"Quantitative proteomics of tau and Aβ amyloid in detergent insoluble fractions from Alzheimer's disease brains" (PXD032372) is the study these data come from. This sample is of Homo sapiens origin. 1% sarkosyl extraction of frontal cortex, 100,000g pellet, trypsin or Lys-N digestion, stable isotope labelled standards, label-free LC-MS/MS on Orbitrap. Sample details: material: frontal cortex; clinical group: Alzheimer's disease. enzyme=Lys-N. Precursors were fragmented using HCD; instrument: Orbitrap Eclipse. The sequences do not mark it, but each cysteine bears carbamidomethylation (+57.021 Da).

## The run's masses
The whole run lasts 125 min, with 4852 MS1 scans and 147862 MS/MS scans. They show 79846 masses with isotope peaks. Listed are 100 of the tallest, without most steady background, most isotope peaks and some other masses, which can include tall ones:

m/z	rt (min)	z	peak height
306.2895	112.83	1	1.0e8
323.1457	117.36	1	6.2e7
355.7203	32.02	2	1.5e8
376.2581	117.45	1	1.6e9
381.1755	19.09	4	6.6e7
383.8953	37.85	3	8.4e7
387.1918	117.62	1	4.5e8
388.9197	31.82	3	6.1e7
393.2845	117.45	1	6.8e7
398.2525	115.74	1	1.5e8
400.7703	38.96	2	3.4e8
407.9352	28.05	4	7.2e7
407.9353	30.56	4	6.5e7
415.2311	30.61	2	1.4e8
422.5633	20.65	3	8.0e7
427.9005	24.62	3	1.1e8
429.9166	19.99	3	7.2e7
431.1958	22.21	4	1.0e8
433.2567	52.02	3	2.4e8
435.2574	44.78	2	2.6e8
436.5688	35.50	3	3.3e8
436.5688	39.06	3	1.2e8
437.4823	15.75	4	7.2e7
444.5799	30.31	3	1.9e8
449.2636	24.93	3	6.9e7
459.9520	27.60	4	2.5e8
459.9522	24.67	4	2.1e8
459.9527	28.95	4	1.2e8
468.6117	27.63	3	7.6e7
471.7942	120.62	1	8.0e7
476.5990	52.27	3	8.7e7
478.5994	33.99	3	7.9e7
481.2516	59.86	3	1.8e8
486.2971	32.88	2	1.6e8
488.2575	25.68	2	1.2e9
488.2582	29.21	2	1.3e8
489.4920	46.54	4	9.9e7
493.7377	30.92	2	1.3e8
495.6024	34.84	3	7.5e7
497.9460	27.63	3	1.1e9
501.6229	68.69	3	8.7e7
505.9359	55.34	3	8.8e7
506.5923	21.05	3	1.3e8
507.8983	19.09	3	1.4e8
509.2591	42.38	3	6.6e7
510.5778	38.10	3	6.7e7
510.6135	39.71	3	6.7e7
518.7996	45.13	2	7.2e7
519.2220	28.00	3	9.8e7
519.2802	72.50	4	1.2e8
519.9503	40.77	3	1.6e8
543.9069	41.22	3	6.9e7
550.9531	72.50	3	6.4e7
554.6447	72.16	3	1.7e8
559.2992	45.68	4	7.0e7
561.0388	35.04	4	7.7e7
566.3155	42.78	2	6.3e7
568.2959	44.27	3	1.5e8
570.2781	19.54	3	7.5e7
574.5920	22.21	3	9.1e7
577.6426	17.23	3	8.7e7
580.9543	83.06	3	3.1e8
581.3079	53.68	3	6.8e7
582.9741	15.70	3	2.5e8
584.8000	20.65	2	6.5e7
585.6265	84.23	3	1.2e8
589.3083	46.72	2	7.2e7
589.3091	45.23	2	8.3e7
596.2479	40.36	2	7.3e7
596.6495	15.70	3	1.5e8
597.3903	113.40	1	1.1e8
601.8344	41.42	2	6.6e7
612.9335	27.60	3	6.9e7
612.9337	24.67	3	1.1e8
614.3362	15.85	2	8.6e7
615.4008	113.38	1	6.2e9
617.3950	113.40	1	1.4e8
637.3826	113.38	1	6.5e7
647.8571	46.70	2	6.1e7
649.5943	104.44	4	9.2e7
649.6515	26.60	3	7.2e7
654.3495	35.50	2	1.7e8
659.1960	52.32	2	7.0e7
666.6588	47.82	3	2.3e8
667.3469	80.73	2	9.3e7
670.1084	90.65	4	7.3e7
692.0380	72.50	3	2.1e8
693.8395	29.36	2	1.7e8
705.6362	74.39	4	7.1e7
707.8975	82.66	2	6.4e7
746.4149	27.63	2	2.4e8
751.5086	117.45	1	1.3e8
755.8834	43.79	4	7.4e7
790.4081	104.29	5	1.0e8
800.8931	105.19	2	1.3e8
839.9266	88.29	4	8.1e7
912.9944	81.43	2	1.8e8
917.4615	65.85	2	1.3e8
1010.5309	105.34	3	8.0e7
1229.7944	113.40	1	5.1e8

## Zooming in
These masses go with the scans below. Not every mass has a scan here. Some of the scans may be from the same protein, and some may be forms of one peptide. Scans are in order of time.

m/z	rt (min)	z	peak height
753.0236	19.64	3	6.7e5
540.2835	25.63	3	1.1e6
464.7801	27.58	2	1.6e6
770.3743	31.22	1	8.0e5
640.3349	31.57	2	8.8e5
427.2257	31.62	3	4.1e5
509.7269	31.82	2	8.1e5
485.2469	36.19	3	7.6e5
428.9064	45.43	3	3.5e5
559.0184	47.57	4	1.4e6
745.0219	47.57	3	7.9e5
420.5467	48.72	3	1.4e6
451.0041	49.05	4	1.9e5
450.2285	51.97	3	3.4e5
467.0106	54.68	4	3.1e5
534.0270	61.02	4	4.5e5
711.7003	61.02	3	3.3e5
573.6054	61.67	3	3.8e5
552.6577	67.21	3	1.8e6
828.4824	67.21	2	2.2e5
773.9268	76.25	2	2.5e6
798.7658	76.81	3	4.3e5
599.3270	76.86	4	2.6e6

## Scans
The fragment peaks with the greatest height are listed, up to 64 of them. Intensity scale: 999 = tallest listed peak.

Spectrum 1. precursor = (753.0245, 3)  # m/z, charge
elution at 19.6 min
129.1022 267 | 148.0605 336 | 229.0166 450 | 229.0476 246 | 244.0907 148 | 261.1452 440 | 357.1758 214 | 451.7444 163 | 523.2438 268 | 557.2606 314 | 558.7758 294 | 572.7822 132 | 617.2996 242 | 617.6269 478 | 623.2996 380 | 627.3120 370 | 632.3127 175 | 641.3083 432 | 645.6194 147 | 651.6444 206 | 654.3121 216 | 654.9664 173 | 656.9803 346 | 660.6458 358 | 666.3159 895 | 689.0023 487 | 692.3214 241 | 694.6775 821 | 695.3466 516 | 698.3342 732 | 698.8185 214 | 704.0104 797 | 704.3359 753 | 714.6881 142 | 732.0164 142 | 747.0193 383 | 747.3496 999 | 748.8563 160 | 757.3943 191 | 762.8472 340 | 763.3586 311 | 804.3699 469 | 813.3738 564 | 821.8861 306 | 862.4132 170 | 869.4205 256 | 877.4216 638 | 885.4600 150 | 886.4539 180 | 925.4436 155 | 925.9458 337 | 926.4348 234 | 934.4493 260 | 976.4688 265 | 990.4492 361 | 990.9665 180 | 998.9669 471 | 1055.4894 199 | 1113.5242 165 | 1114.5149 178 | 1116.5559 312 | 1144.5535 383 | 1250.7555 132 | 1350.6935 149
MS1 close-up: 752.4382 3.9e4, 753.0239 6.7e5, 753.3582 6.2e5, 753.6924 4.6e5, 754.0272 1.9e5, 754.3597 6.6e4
Peak identities: 148.06: y1 +E; 261.15: y2 +L; 632.31: y5 +KNE; 862.41: y7 +ET; 976.47: y8 +N; 1113.52: y9 +H; 557.26: y9++; 757.39: b6; 885.46: b7 +Q; 523.24: b8++ +C; 1144.55: b9 +V; 572.78: b9++; 641.31: b10++ +H; 698.33: b11++ +N; 762.85: b12++ +E; 813.37: b13++ +T; 877.42: b14++ +K; 934.45: b15++ +N; 998.97: b16++ +E; 1055.49: b17++ +L; 804.37: b13-H2O++; 925.44: b15-H2O++; 925.95: b15-NH3++; 990.45: b16-NH3++; 1116.56: a9; 747.02: parent-H2O+++; 747.35: parent-NH3+++; 244.09: internal NE; 357.18: internal NEL
Rank 1: KNRTQEQCVHNETKNELE (almost certain, 99%)
Protein: Dynamin-like GTPase OPA1, mitochondrial (OPA1, O60313)

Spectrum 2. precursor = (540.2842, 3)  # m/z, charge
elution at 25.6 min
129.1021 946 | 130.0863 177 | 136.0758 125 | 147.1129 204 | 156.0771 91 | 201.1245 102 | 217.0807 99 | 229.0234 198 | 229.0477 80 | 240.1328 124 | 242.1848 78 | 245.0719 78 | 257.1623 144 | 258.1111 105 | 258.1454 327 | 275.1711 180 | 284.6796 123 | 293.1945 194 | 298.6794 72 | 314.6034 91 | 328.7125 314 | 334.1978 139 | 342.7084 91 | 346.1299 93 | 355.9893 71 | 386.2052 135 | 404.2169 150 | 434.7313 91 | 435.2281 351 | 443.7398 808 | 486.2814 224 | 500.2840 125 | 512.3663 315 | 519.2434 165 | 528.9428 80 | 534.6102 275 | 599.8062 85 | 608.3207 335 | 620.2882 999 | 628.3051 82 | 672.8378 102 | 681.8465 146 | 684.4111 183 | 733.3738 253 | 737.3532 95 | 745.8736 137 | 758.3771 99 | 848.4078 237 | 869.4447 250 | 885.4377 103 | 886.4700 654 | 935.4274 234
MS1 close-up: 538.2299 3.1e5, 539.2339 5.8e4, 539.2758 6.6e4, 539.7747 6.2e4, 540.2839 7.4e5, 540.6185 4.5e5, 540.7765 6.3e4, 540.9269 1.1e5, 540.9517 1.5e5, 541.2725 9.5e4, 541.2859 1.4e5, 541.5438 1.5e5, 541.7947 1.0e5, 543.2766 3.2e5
Peak identities: 147.11: y1 +K; 275.17: y2 +Q; 404.22: y3 +E; 519.24: y4 +D; 620.29: y5 +T; 733.37: y6 +I; 848.41: y7 +D; 935.43: y8 +S; 681.85: y12++; 745.87: y13++ +Q; 257.16: b2 +KQ; 500.28: b4 +RS; 684.41: b6 +LA; 342.71: b6++; 886.47: b8 +SD; 443.74: b8++; 608.32: b11++ +ITD; 672.84: b12++ +E; 129.10: y1-H2O; 130.09: y1-NH3; 258.15: y2-NH3; 386.21: y3-H2O; 737.35: y13-NH3++; 240.13: b2-NH3; 298.68: b5-NH3++; 334.20: b6-NH3++; 869.44: b8-NH3; 434.73: b8-H2O++; 435.23: b8-NH3++; 599.81: b11-NH3++; 534.61: parent-NH3+++; 201.12: internal SL; 217.08: internal TD
Rank 1: KQRSLASDITDEQK (almost certain, 99%)
Protein: Ribosyldihydronicotinamide dehydrogenase [quinone] (NQO2, P16083)

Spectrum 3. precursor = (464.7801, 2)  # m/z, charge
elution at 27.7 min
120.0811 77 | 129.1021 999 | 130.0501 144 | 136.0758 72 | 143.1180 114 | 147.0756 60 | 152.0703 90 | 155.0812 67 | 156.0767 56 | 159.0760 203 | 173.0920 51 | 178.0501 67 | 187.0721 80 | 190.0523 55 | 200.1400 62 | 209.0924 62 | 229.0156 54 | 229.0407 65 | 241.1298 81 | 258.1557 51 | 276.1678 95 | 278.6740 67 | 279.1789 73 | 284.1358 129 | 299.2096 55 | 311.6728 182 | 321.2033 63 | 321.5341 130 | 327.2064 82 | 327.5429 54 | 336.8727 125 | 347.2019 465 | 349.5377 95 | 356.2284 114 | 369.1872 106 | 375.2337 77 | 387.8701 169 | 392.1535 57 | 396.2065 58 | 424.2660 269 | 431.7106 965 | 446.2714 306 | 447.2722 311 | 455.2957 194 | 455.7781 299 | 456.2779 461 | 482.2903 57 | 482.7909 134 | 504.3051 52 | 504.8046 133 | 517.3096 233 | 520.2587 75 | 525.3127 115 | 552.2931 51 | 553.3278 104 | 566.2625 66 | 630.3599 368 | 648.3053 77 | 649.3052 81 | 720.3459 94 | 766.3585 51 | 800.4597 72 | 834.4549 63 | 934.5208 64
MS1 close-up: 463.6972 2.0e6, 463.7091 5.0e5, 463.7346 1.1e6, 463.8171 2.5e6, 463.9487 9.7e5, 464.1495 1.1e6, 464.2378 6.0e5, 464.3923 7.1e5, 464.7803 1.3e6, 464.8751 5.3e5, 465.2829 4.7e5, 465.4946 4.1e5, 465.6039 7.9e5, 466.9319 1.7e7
Peak identities: none made
Rank 1: none found

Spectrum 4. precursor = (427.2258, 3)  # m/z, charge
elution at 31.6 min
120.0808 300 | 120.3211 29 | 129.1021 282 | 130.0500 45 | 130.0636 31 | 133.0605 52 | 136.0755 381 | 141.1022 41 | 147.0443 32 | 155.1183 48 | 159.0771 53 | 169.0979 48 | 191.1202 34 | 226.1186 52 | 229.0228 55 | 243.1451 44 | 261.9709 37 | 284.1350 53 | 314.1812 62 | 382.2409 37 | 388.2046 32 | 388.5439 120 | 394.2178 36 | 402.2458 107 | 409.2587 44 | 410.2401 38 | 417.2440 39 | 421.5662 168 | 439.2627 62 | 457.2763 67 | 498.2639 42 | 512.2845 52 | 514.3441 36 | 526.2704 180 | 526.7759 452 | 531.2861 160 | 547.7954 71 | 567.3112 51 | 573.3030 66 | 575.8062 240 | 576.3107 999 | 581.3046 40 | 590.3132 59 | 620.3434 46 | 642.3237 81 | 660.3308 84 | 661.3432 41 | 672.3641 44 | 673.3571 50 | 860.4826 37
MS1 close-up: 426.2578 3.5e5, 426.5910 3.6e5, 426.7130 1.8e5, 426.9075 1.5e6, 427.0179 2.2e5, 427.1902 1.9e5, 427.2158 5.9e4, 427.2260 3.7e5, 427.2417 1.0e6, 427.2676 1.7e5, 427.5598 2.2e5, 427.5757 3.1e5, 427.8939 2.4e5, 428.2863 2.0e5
Peak identities: 133.06: y1 +N; 402.25: y3 +LR; 531.29: y4 +E; 660.33: y5 +E; 243.15: b2 +KN; 457.28: b4 +IT; 620.34: b5 +Y; 642.32: y5-H2O; 226.12: b2-NH3; 439.26: b4-H2O; 136.08: immonium Y
Rank 1: KNITYEELRN (almost certain, 99%)
Protein: OCIA domain-containing protein 1 (OCIAD1, Q9NX40)

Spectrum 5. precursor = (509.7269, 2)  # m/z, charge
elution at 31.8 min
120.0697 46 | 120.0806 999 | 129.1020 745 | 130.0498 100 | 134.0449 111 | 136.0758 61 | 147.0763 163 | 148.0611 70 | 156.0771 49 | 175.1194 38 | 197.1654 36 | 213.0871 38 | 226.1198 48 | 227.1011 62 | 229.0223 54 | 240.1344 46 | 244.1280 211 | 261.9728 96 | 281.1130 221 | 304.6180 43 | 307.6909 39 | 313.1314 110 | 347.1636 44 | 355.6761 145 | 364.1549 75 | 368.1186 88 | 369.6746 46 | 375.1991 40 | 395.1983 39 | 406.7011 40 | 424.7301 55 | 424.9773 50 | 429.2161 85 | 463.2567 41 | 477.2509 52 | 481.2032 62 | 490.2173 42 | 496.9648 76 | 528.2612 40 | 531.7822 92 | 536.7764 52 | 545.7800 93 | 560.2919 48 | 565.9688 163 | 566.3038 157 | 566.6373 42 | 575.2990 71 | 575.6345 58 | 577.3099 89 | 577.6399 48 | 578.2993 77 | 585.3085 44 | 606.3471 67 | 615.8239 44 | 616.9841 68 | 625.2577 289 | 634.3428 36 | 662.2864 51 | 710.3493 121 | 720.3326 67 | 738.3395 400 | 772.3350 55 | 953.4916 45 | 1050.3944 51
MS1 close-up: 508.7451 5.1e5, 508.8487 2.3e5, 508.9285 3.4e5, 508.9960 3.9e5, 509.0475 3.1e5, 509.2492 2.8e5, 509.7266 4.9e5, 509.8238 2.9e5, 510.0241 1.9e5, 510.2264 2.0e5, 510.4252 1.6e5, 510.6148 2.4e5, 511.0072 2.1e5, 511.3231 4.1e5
Peak identities: 134.04: y1 +D; 281.11: y2 +F; 625.26: b5; 313.13: b5++; 738.34: b6 +I; 369.67: b6++; 240.13: b2-H2O; 304.62: b5-NH3++; 720.33: b6-H2O; 710.35: a6; 368.12: internal HDD; 481.20: internal HDDI; 120.08: immonium F
Rank 1: KEHDDIFD (more likely than not, 80%)
Protein: Dynamin-like GTPase OPA1, mitochondrial (OPA1, O60313), if the peptide is right

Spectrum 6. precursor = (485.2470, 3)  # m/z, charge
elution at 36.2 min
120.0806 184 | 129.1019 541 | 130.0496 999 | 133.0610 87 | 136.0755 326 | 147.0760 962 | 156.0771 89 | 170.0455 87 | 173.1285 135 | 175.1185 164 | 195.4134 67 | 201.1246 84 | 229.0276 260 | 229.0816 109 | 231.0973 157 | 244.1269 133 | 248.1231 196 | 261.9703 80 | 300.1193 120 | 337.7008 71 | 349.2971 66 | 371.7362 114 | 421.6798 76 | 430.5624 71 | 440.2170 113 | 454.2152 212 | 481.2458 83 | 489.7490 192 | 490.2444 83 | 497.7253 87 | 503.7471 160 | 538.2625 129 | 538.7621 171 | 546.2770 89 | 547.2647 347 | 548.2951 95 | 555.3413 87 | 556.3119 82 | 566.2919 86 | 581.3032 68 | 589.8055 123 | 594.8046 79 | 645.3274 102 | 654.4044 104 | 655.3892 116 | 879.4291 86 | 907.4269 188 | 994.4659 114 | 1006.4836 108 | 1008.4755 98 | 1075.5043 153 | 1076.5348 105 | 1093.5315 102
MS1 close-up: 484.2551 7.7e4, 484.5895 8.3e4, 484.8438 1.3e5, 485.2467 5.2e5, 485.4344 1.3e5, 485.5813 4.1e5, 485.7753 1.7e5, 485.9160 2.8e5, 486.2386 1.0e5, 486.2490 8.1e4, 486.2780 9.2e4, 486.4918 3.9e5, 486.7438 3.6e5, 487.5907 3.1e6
Peak identities: 147.08: y1 +Q; 248.12: y2 +T; 907.43: b7; 454.22: b7++; 1006.48: b8 +V; 503.75: b8++; 1093.53: b9 +S; 547.26: b9++; 130.05: y1-NH3; 231.10: y2-NH3; 1075.50: b9-H2O; 538.26: b9-H2O++; 538.76: b9-NH3++; 594.80: b10-H2O++; 645.33: b11-H2O++; 879.43: a7; 173.13: internal SL-CO; 201.12: internal SL; 136.08: immonium Y
Rank 1: KNRESYEVSLTQ (highly likely, 90%)
Protein: OCIA domain-containing protein 1 (OCIAD1, Q9NX40)

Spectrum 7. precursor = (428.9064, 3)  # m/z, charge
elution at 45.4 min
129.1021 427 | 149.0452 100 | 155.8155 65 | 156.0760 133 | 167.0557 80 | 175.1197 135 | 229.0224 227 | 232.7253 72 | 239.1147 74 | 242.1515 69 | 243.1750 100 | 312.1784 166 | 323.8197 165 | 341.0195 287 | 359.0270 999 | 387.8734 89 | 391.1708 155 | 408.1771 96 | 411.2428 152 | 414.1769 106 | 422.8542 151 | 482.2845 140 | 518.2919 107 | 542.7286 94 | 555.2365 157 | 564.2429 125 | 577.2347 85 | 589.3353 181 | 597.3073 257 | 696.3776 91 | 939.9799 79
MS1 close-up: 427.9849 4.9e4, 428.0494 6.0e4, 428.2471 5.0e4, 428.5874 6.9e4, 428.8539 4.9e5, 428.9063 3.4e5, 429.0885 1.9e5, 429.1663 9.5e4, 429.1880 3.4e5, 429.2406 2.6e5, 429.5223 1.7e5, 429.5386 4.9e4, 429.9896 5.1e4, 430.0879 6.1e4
Peak identities: 175.12: y1 +R; 312.18: y2 +H; 411.24: y3 +V; 482.28: y4 +A; 597.31: y5 +D; 696.38: y6 +V; 518.29: b4; 589.34: b5 +A
Rank 1: KFELAVDAVHR (almost certain, 99%)
Protein: Ataxin-2-like protein (ATXN2L, Q8WWM7)

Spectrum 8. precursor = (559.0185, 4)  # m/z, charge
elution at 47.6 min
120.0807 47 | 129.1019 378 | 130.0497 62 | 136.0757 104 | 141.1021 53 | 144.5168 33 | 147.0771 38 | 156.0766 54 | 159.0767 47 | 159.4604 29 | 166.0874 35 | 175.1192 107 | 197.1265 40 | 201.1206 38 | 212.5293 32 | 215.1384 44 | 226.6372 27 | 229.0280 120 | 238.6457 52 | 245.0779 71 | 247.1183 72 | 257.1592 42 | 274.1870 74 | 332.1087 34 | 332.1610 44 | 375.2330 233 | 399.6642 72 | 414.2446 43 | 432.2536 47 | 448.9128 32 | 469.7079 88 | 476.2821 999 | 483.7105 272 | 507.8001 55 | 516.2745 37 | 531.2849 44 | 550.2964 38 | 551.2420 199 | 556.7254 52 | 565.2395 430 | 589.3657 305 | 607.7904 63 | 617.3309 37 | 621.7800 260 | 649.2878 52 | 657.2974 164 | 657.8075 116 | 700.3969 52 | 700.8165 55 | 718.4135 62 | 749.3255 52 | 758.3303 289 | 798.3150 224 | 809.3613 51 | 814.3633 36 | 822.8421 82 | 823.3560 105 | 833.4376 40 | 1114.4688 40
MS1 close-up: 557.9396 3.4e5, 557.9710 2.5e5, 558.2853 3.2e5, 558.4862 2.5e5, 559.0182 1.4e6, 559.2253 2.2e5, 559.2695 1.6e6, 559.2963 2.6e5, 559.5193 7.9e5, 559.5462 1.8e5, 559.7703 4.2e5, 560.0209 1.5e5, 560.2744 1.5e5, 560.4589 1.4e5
Peak identities: 175.12: y1 +R; 274.19: y2 +V; 375.23: y3 +T; 476.28: y4 +T; 238.65: y4++; 589.37: y5 +I; 718.41: y6 +E; 833.44: y7 +D; 798.32: b6; 399.66: b6++; 483.71: b8++ +PA; 565.24: b9++ +Y; 621.78: b10++ +L; 657.30: b11++ +A; 700.82: b12++ +S; 758.33: b13++ +D; 822.84: b14++ +E; 257.16: y2-NH3; 700.40: y6-H2O; 556.73: b9-NH3++; 749.33: b13-H2O++; 159.08: internal AS; 197.13: internal IT-H2O; 215.14: internal IT; 245.08: internal DE; 332.11: internal SDE; 332.16: internal PAY; 136.08: immonium Y
Rank 1: KCNEEHPAYLASDEITTVR (almost certain, 99%)
Protein: Dynamin-like GTPase OPA1, mitochondrial (OPA1, O60313)

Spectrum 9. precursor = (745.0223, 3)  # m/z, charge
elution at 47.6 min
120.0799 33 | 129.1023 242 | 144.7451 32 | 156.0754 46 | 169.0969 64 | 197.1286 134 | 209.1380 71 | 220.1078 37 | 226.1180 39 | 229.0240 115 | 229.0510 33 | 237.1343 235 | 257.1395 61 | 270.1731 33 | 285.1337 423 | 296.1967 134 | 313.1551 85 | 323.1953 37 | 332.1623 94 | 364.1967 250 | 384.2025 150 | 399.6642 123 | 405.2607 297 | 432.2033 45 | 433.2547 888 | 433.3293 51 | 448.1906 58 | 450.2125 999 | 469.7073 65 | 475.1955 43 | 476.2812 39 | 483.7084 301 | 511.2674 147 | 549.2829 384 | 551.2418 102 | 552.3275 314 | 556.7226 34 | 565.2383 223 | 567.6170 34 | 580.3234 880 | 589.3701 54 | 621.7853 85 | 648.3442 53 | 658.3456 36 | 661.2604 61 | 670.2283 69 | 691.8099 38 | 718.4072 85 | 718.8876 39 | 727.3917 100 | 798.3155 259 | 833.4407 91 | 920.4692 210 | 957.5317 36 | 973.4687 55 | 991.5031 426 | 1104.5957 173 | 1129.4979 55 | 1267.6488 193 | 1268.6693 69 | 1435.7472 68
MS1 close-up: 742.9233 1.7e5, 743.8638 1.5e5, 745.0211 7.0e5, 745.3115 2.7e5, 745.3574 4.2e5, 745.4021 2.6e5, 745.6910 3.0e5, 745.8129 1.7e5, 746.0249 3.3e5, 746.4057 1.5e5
Same neutral mass as scan 8, in a different charge state and at about the same time. The peaks in common include scan 8's b6++, b8++, b9++, b10++, y4, y5, y6 and y7.
Peak identities: 476.28: y4; 589.37: y5 +I; 718.41: y6 +E; 833.44: y7 +D; 920.47: y8 +S; 991.50: y9 +A; 1104.60: y10 +L; 1267.65: y11 +Y; 1435.75: y13 +PA; 661.26: b5; 798.32: b6 +H; 399.66: b6++; 448.19: b7++ +P; 483.71: b8++ +A; 565.24: b9++ +Y; 621.79: b10++ +L; 475.20: b8-NH3++; 556.72: b9-NH3++; 691.81: b12-H2O++; 332.16: internal PAY
Rank 1: KCNEEHPAYLASDEITTVR (almost certain, 99%)
Protein: Dynamin-like GTPase OPA1, mitochondrial (OPA1, O60313)

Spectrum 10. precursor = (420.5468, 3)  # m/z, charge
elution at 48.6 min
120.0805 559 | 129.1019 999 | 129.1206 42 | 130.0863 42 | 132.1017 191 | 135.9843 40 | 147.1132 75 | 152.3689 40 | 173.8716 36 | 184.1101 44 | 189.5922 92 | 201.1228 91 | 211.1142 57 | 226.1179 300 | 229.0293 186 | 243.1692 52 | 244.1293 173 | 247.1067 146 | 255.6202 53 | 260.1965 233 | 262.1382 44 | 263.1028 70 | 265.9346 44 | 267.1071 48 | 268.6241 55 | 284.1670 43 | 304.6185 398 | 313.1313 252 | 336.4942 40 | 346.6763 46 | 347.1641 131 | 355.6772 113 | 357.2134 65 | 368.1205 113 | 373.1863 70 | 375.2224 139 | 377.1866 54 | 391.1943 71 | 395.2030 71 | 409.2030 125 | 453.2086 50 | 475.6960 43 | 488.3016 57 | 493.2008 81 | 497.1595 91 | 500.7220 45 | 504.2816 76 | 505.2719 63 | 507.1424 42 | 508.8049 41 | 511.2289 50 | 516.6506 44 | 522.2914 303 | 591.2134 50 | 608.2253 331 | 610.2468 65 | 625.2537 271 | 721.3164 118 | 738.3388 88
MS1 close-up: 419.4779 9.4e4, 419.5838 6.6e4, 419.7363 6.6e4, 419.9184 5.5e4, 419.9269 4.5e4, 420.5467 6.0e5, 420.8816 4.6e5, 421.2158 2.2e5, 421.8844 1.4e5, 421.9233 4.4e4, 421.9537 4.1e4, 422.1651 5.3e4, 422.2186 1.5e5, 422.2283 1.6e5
Peak identities: 132.10: y1 +L; 260.20: y2 +K; 375.22: y3 +D; 522.29: y4 +F; 395.20: b3 +KEH; 255.62: b4++ +D; 625.25: b5 +D; 313.13: b5++; 738.34: b6 +I; 500.72: b8++ +FD; 243.17: y2-NH3; 357.21: y3-H2O; 504.28: y4-H2O; 189.59: b3-NH3++; 493.20: b4-NH3; 247.11: b4-NH3++; 608.23: b5-NH3; 304.62: b5-NH3++; 721.32: b6-NH3; 244.13: internal DK; 263.10: internal FD; 267.11: internal EH; 368.12: internal HDD; 391.19: internal FDK; 497.16: internal EHDD; 120.08: immonium F
Rank 1: KEHDDIFDKL (almost certain, 99%)
Protein: Dynamin-like GTPase OPA1, mitochondrial (OPA1, O60313)

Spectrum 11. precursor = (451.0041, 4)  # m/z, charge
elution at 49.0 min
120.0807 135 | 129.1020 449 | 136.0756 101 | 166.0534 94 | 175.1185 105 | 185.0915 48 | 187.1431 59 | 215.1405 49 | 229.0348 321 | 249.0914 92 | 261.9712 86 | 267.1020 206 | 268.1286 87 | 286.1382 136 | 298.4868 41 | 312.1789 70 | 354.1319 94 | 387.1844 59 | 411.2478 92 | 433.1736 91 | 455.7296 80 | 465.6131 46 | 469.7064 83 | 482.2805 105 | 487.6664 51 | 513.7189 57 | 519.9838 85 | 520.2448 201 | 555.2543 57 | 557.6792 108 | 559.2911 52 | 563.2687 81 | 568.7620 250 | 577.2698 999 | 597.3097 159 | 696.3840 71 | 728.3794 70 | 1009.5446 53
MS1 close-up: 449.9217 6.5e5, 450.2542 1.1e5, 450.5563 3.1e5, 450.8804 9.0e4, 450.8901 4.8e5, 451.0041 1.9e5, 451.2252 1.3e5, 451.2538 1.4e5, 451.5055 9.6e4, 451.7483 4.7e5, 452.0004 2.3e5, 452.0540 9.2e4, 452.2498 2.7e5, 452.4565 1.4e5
Against scan 7, this peptide measures about 516.29 Da heavier. The peaks in common include that scan's y1, y2, y3, y4, y5 and y6.
Peak identities: 175.12: y1 +R; 312.18: y2 +H; 411.25: y3 +V; 482.28: y4 +A; 597.31: y5 +D; 696.38: y6 +V; 1009.54: y9 +ELA; 120.08: immonium F
Rank 1: KTLSSKFELAVDAVHR (highly likely, 90%)
Protein: Ataxin-2-like protein (ATXN2L, Q8WWM7)

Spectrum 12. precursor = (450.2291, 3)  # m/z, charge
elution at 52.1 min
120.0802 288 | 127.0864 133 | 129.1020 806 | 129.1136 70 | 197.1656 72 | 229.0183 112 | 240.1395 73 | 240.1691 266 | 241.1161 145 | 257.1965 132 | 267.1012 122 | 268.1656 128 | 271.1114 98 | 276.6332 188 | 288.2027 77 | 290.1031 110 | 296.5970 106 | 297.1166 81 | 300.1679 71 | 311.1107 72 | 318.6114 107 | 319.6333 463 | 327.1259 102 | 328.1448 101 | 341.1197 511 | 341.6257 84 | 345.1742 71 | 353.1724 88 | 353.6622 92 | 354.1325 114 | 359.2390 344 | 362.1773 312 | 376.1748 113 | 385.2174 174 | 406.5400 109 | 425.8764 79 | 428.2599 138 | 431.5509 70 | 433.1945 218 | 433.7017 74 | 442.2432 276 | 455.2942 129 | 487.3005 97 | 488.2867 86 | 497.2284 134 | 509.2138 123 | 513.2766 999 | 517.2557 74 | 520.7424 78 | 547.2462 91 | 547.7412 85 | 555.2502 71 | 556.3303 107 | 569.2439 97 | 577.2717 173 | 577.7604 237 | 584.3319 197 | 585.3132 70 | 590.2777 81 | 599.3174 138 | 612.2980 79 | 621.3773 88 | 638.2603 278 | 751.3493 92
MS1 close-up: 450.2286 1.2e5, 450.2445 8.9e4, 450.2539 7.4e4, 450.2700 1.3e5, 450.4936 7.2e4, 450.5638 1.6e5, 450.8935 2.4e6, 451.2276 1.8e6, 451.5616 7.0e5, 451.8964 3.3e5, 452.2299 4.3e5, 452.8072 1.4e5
Peak identities: none made
Rank 1: no confident match

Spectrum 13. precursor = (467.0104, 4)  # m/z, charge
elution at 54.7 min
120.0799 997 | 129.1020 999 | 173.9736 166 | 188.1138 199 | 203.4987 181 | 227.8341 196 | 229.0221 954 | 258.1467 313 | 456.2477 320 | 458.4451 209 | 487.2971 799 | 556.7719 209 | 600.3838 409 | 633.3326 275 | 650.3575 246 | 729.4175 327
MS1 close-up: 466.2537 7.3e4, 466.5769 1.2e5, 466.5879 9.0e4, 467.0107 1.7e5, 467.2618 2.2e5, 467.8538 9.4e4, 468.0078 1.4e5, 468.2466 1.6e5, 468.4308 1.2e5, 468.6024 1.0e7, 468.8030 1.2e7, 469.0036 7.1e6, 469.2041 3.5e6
Peak identities: 487.30: y5; 600.38: y6 +L; 729.42: y7 +E; 258.15: b2 +KE; 456.25: b8++; 633.33: b11++ +PQE
Rank 1: KEPGRTLEPQELARIAG (highly likely, 90%)
Protein: Ataxin-2-like protein (ATXN2L, Q8WWM7)

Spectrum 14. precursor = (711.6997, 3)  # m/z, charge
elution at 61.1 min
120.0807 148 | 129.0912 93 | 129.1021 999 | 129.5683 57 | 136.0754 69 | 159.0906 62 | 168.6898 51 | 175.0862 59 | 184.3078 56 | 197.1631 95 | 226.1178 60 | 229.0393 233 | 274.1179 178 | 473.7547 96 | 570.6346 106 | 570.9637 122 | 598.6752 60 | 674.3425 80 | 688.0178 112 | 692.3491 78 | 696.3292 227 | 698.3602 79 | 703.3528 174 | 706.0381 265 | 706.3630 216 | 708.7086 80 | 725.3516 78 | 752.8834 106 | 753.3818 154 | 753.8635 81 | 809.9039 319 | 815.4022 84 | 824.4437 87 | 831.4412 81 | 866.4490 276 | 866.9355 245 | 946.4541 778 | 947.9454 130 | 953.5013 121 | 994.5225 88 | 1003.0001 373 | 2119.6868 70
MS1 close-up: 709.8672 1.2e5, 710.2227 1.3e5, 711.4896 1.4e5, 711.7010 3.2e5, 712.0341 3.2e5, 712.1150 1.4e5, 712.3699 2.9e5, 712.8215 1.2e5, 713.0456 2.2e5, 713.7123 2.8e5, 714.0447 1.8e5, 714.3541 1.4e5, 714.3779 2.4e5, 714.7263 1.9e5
Peak identities: 473.75: y9++; 696.33: y13++; 752.88: y14++ +I; 809.90: y15++ +N; 866.45: y16++ +L; 946.45: y17++ +C; 1003.00: y18++ +L; 706.04: parent-NH3+++; 753.38: y14++ isotope
Rank 1: KLCLNICVGESGDRLTRAA (highly likely, 90%)
Protein: Large ribosomal subunit protein uL5 (RPL11, P62913)

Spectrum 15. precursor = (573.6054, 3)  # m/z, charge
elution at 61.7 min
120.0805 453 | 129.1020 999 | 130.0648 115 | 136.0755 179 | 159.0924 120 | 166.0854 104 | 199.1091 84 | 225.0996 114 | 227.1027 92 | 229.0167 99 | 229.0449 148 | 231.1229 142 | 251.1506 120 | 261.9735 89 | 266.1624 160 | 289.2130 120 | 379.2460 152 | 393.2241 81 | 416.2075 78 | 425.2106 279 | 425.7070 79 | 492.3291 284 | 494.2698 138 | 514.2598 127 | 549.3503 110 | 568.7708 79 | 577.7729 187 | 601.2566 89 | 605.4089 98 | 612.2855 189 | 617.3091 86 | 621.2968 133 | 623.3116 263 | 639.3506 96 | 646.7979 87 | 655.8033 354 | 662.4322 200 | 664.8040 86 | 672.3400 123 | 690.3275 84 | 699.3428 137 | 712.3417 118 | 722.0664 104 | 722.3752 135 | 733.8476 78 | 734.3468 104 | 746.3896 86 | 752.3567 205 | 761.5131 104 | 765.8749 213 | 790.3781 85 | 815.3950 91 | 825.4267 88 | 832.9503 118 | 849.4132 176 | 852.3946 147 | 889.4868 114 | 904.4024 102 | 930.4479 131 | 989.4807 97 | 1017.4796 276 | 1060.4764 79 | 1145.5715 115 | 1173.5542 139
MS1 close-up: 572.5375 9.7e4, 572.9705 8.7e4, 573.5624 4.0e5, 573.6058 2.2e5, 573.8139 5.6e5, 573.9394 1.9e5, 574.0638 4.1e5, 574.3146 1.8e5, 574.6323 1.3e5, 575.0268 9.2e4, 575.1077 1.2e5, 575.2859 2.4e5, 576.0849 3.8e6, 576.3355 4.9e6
Peak identities: 393.22: y3 +AFR; 494.27: y4 +T; 623.31: y5 +E; 752.36: y6 +E; 849.41: y7 +P; 425.21: y7++; 664.80: y12++; 734.35: y6-H2O; 416.21: y7-H2O++; 655.80: y12-H2O++; 227.10: b2-NH3; 621.30: b5-H2O; 852.39: b8-H2O; 120.08: immonium F
Rank 1: KDFFTSGSPEETAFR (highly likely, 90%)
Protein: Dynamin-like GTPase OPA1, mitochondrial (OPA1, O60313)

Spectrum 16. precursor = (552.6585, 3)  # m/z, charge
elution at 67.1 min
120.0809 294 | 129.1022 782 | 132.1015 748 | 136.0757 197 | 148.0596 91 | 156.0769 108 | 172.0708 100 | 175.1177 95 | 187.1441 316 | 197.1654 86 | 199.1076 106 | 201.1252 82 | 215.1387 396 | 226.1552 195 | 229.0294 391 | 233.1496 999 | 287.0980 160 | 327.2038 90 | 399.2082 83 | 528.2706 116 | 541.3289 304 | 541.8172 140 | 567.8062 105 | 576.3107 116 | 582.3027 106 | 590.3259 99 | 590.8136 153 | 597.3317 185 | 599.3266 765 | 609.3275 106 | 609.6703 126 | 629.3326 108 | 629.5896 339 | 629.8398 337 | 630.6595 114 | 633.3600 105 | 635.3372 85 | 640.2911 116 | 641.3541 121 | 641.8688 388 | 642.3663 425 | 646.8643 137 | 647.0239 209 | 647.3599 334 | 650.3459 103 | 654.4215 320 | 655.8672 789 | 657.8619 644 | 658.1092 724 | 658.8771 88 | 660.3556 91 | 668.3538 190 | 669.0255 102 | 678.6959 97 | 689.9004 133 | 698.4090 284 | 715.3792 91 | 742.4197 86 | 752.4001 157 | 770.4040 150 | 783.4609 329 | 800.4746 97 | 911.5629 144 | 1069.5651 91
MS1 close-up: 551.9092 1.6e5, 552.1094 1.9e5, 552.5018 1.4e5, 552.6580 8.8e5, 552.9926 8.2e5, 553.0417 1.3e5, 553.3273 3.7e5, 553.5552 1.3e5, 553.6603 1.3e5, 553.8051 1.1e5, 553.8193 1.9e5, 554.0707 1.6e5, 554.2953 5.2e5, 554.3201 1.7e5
Peak identities: 132.10: y1 +L; 233.15: y2 +T; 226.16: b2 +KP; 327.20: b3 +T; 541.33: b5 +TI; 654.42: b6 +I; 783.46: b7 +E; 911.56: b8 +K; 541.82: b10++ +NG; 599.33: b11++ +D; 655.87: b12++ +I; 215.14: y2-H2O; 590.33: b11-H2O++; 590.81: b11-NH3++; 646.86: b12-H2O++; 647.36: b12-NH3++; 287.10: internal NGD
Rank 1: KPTTIIEKNGDILTL (almost certain, 99%)
Protein: Fatty acid-binding protein, heart (FABP3, P05413)

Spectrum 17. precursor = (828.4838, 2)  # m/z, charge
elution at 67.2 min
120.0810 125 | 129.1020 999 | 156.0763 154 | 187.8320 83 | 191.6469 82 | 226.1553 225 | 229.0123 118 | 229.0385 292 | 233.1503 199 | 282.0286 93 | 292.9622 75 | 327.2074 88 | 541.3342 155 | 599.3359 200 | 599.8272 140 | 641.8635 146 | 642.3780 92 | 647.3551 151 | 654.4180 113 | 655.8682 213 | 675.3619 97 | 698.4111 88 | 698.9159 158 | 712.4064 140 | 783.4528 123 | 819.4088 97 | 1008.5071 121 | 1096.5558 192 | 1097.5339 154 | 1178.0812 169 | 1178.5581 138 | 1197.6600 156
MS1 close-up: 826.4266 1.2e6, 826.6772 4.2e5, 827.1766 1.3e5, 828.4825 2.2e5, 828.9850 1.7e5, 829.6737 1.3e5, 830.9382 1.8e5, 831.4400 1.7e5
The same neutral mass as scan 16, at another charge and at about the same time. The peaks in common include that scan's b2, b3, b5, b6, b7, b11++, b12++ and y2.
Peak identities: 233.15: y2 +TL; 226.16: b2 +KP; 327.21: b3 +T; 541.33: b5 +TI; 654.42: b6 +I; 783.45: b7 +E; 1197.66: b11; 599.34: b11++; 655.87: b12++ +I; 712.41: b13++ +L; 647.36: b12-NH3++
Rank 1: KPTTIIEKNGDILTL (almost certain, 99%)
Protein: Fatty acid-binding protein, heart (FABP3, P05413)

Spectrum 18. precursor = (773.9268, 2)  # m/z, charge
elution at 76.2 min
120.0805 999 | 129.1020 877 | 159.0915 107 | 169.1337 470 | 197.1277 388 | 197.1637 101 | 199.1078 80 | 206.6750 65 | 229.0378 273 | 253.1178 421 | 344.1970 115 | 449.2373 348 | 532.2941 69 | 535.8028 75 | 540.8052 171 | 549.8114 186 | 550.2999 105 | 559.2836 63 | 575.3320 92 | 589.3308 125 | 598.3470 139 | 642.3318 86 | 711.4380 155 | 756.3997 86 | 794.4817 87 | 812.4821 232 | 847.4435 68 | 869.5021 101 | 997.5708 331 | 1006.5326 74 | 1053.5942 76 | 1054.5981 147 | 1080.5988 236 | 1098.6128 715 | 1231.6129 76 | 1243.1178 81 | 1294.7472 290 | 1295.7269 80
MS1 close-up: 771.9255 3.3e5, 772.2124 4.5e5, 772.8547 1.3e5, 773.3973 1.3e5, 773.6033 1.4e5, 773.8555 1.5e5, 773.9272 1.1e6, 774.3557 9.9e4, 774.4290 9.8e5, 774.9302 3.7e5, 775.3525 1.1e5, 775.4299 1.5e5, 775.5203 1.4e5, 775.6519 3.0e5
Peak identities: 253.12: y2 +FS; 449.24: y4 +PV; 598.35: b5; 711.44: b6 +L; 812.48: b7 +T; 869.50: b8 +G; 997.57: b9 +Q; 1098.61: b10 +T; 549.81: b10++; 1294.75: b12 +PV; 794.48: b7-H2O; 1080.60: b10-H2O; 540.81: b10-H2O++; 589.33: b11-H2O++; 169.13: internal PV-CO; 197.13: internal PV; 199.11: internal TP; 344.20: internal PVF; 120.08: immonium F
Rank 1: KVLEQLTGQTPVFS (almost certain, 99%)
Protein: Large ribosomal subunit protein uL5 (RPL11, P62913)

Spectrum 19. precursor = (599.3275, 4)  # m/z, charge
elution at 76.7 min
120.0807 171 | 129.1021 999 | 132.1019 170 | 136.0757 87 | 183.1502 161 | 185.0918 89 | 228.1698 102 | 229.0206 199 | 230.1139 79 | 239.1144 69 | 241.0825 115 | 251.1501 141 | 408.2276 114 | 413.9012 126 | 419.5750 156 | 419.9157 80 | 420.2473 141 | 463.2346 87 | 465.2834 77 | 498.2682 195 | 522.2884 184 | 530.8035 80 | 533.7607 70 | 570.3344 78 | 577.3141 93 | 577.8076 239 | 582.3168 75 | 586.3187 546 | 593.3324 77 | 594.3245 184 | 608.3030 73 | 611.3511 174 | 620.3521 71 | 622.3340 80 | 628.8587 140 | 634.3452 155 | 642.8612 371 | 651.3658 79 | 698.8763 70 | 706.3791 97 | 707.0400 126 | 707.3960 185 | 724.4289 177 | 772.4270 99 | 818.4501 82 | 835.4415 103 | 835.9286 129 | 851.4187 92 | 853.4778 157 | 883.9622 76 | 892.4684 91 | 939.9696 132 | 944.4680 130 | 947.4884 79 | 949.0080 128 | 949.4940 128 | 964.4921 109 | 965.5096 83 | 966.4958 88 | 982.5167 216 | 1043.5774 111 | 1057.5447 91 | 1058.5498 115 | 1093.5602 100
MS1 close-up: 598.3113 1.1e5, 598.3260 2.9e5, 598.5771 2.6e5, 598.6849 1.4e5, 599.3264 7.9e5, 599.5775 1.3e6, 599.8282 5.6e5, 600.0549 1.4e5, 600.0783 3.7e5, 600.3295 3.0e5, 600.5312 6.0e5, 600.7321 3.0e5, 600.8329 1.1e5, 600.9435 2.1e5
Peak identities: 132.10: y1 +L; 498.27: y4 +HTQ; 611.35: y5 +L; 724.43: y6 +L; 853.48: y7 +E; 982.52: y8 +E; 228.17: b2 +KV; 408.23: b7++; 1043.58: b9 +ID; 522.29: b9++; 586.32: b10++ +Q; 642.86: b11++ +L; 835.93: b14++ +QEE; 892.47: b15++ +L; 949.01: b16++ +L; 593.33: y5-H2O; 594.32: y5-NH3; 707.40: y6-NH3; 964.49: y8-H2O; 965.51: y8-NH3; 1093.56: y9-NH3; 577.31: b10-H2O++; 577.81: b10-NH3++; 634.35: b11-NH3++; 883.96: b15-NH3++; 230.11: internal TQ; 239.11: internal HT; 251.15: internal LH; 465.28: internal LLHT
Rank 1: KVSDKEKIDQLQEELLHTQL (almost certain, 99%)
Protein: Dynamin-like GTPase OPA1, mitochondrial (OPA1, O60313)

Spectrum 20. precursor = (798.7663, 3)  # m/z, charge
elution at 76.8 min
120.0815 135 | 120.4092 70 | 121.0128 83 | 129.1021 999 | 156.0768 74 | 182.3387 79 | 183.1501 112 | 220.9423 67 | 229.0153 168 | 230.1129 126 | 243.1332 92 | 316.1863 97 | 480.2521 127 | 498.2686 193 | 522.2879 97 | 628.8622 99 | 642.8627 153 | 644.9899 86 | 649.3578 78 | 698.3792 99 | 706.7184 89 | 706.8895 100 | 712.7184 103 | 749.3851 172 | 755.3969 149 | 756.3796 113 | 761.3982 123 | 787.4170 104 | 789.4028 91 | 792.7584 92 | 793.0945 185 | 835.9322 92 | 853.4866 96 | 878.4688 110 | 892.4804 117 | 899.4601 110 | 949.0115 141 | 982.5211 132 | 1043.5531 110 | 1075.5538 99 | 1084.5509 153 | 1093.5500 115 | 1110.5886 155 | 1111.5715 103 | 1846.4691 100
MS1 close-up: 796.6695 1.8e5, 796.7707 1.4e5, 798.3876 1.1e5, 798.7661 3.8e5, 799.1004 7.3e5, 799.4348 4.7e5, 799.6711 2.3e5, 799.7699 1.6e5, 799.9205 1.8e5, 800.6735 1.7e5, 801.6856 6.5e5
Same neutral mass as scan 19, at another charge and at about the same time. Shared peaks include scan 19's b9++, b11++, b14++, b15++, b16++, y4, y7 and y8.
Peak identities: 498.27: y4; 853.49: y7 +ELL; 982.52: y8 +E; 1110.59: y9 +Q; 1043.55: b9; 522.29: b9++; 642.86: b11++ +QL; 706.89: b12++ +Q; 835.93: b14++ +EE; 892.48: b15++ +L; 949.01: b16++ +L; 243.13: y2-NH3; 480.25: y4-H2O; 1093.55: y9-NH3; 1075.55: y18-NH3++; 698.38: b12-NH3++; 792.76: parent-H2O+++; 793.09: parent-NH3+++
Rank 1: KVSDKEKIDQLQEELLHTQL (highly likely, 90%)
Protein: Dynamin-like GTPase OPA1, mitochondrial (OPA1, O60313)

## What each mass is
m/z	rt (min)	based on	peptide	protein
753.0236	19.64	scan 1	KNRTQEQCVHNETKNELE	OPA1
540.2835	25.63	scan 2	KQRSLASDITDEQK	NQO2
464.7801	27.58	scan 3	unassigned	-
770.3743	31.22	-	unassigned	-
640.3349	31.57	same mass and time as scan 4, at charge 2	KNITYEELRN	OCIAD1
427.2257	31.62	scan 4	KNITYEELRN	OCIAD1
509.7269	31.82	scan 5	KEHDDIFD (uncertain)	OPA1, if the peptide is right
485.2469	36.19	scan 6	KNRESYEVSLTQ	OCIAD1
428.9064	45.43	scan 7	KFELAVDAVHR	ATXN2L
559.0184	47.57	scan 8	KCNEEHPAYLASDEITTVR	OPA1
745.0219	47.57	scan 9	KCNEEHPAYLASDEITTVR	OPA1
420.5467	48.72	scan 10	KEHDDIFDKL	OPA1
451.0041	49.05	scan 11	KTLSSKFELAVDAVHR	ATXN2L
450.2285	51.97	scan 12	unassigned	-
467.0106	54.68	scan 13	KEPGRTLEPQELARIAG	ATXN2L
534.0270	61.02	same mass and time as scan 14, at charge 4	KLCLNICVGESGDRLTRAA	RPL11
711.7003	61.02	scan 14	KLCLNICVGESGDRLTRAA	RPL11
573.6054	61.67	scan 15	KDFFTSGSPEETAFR	OPA1
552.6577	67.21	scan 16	KPTTIIEKNGDILTL	FABP3
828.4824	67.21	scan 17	KPTTIIEKNGDILTL	FABP3
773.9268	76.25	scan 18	KVLEQLTGQTPVFS	RPL11
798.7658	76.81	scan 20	KVSDKEKIDQLQEELLHTQL	OPA1
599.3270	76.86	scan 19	KVSDKEKIDQLQEELLHTQL	OPA1

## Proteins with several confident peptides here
- Scans 1, 8, 9, 10, 15, 19 and 20: 5 peptides of Dynamin-like GTPase OPA1, mitochondrial (OPA1, O60313). These scans cover residues 180-194, 208-227, 691-700, 779-796 and 800-818 of its 960 residues. Scan 5 may belong here too.
- Scans 4 and 6: 2 peptides of OCIA domain-containing protein 1 (OCIAD1, Q9NX40). These scans cover residues 195-216 of its 245 residues.
- Scans 7, 11 and 13: 3 peptides of Ataxin-2-like protein (ATXN2L, Q8WWM7). These scans cover residues 150-165 and 512-528 of its 1075 residues.
- Scans 14 and 18: 2 peptides of Large ribosomal subunit protein uL5 (RPL11, P62913). These scans cover residues 19-51 of its 178 residues.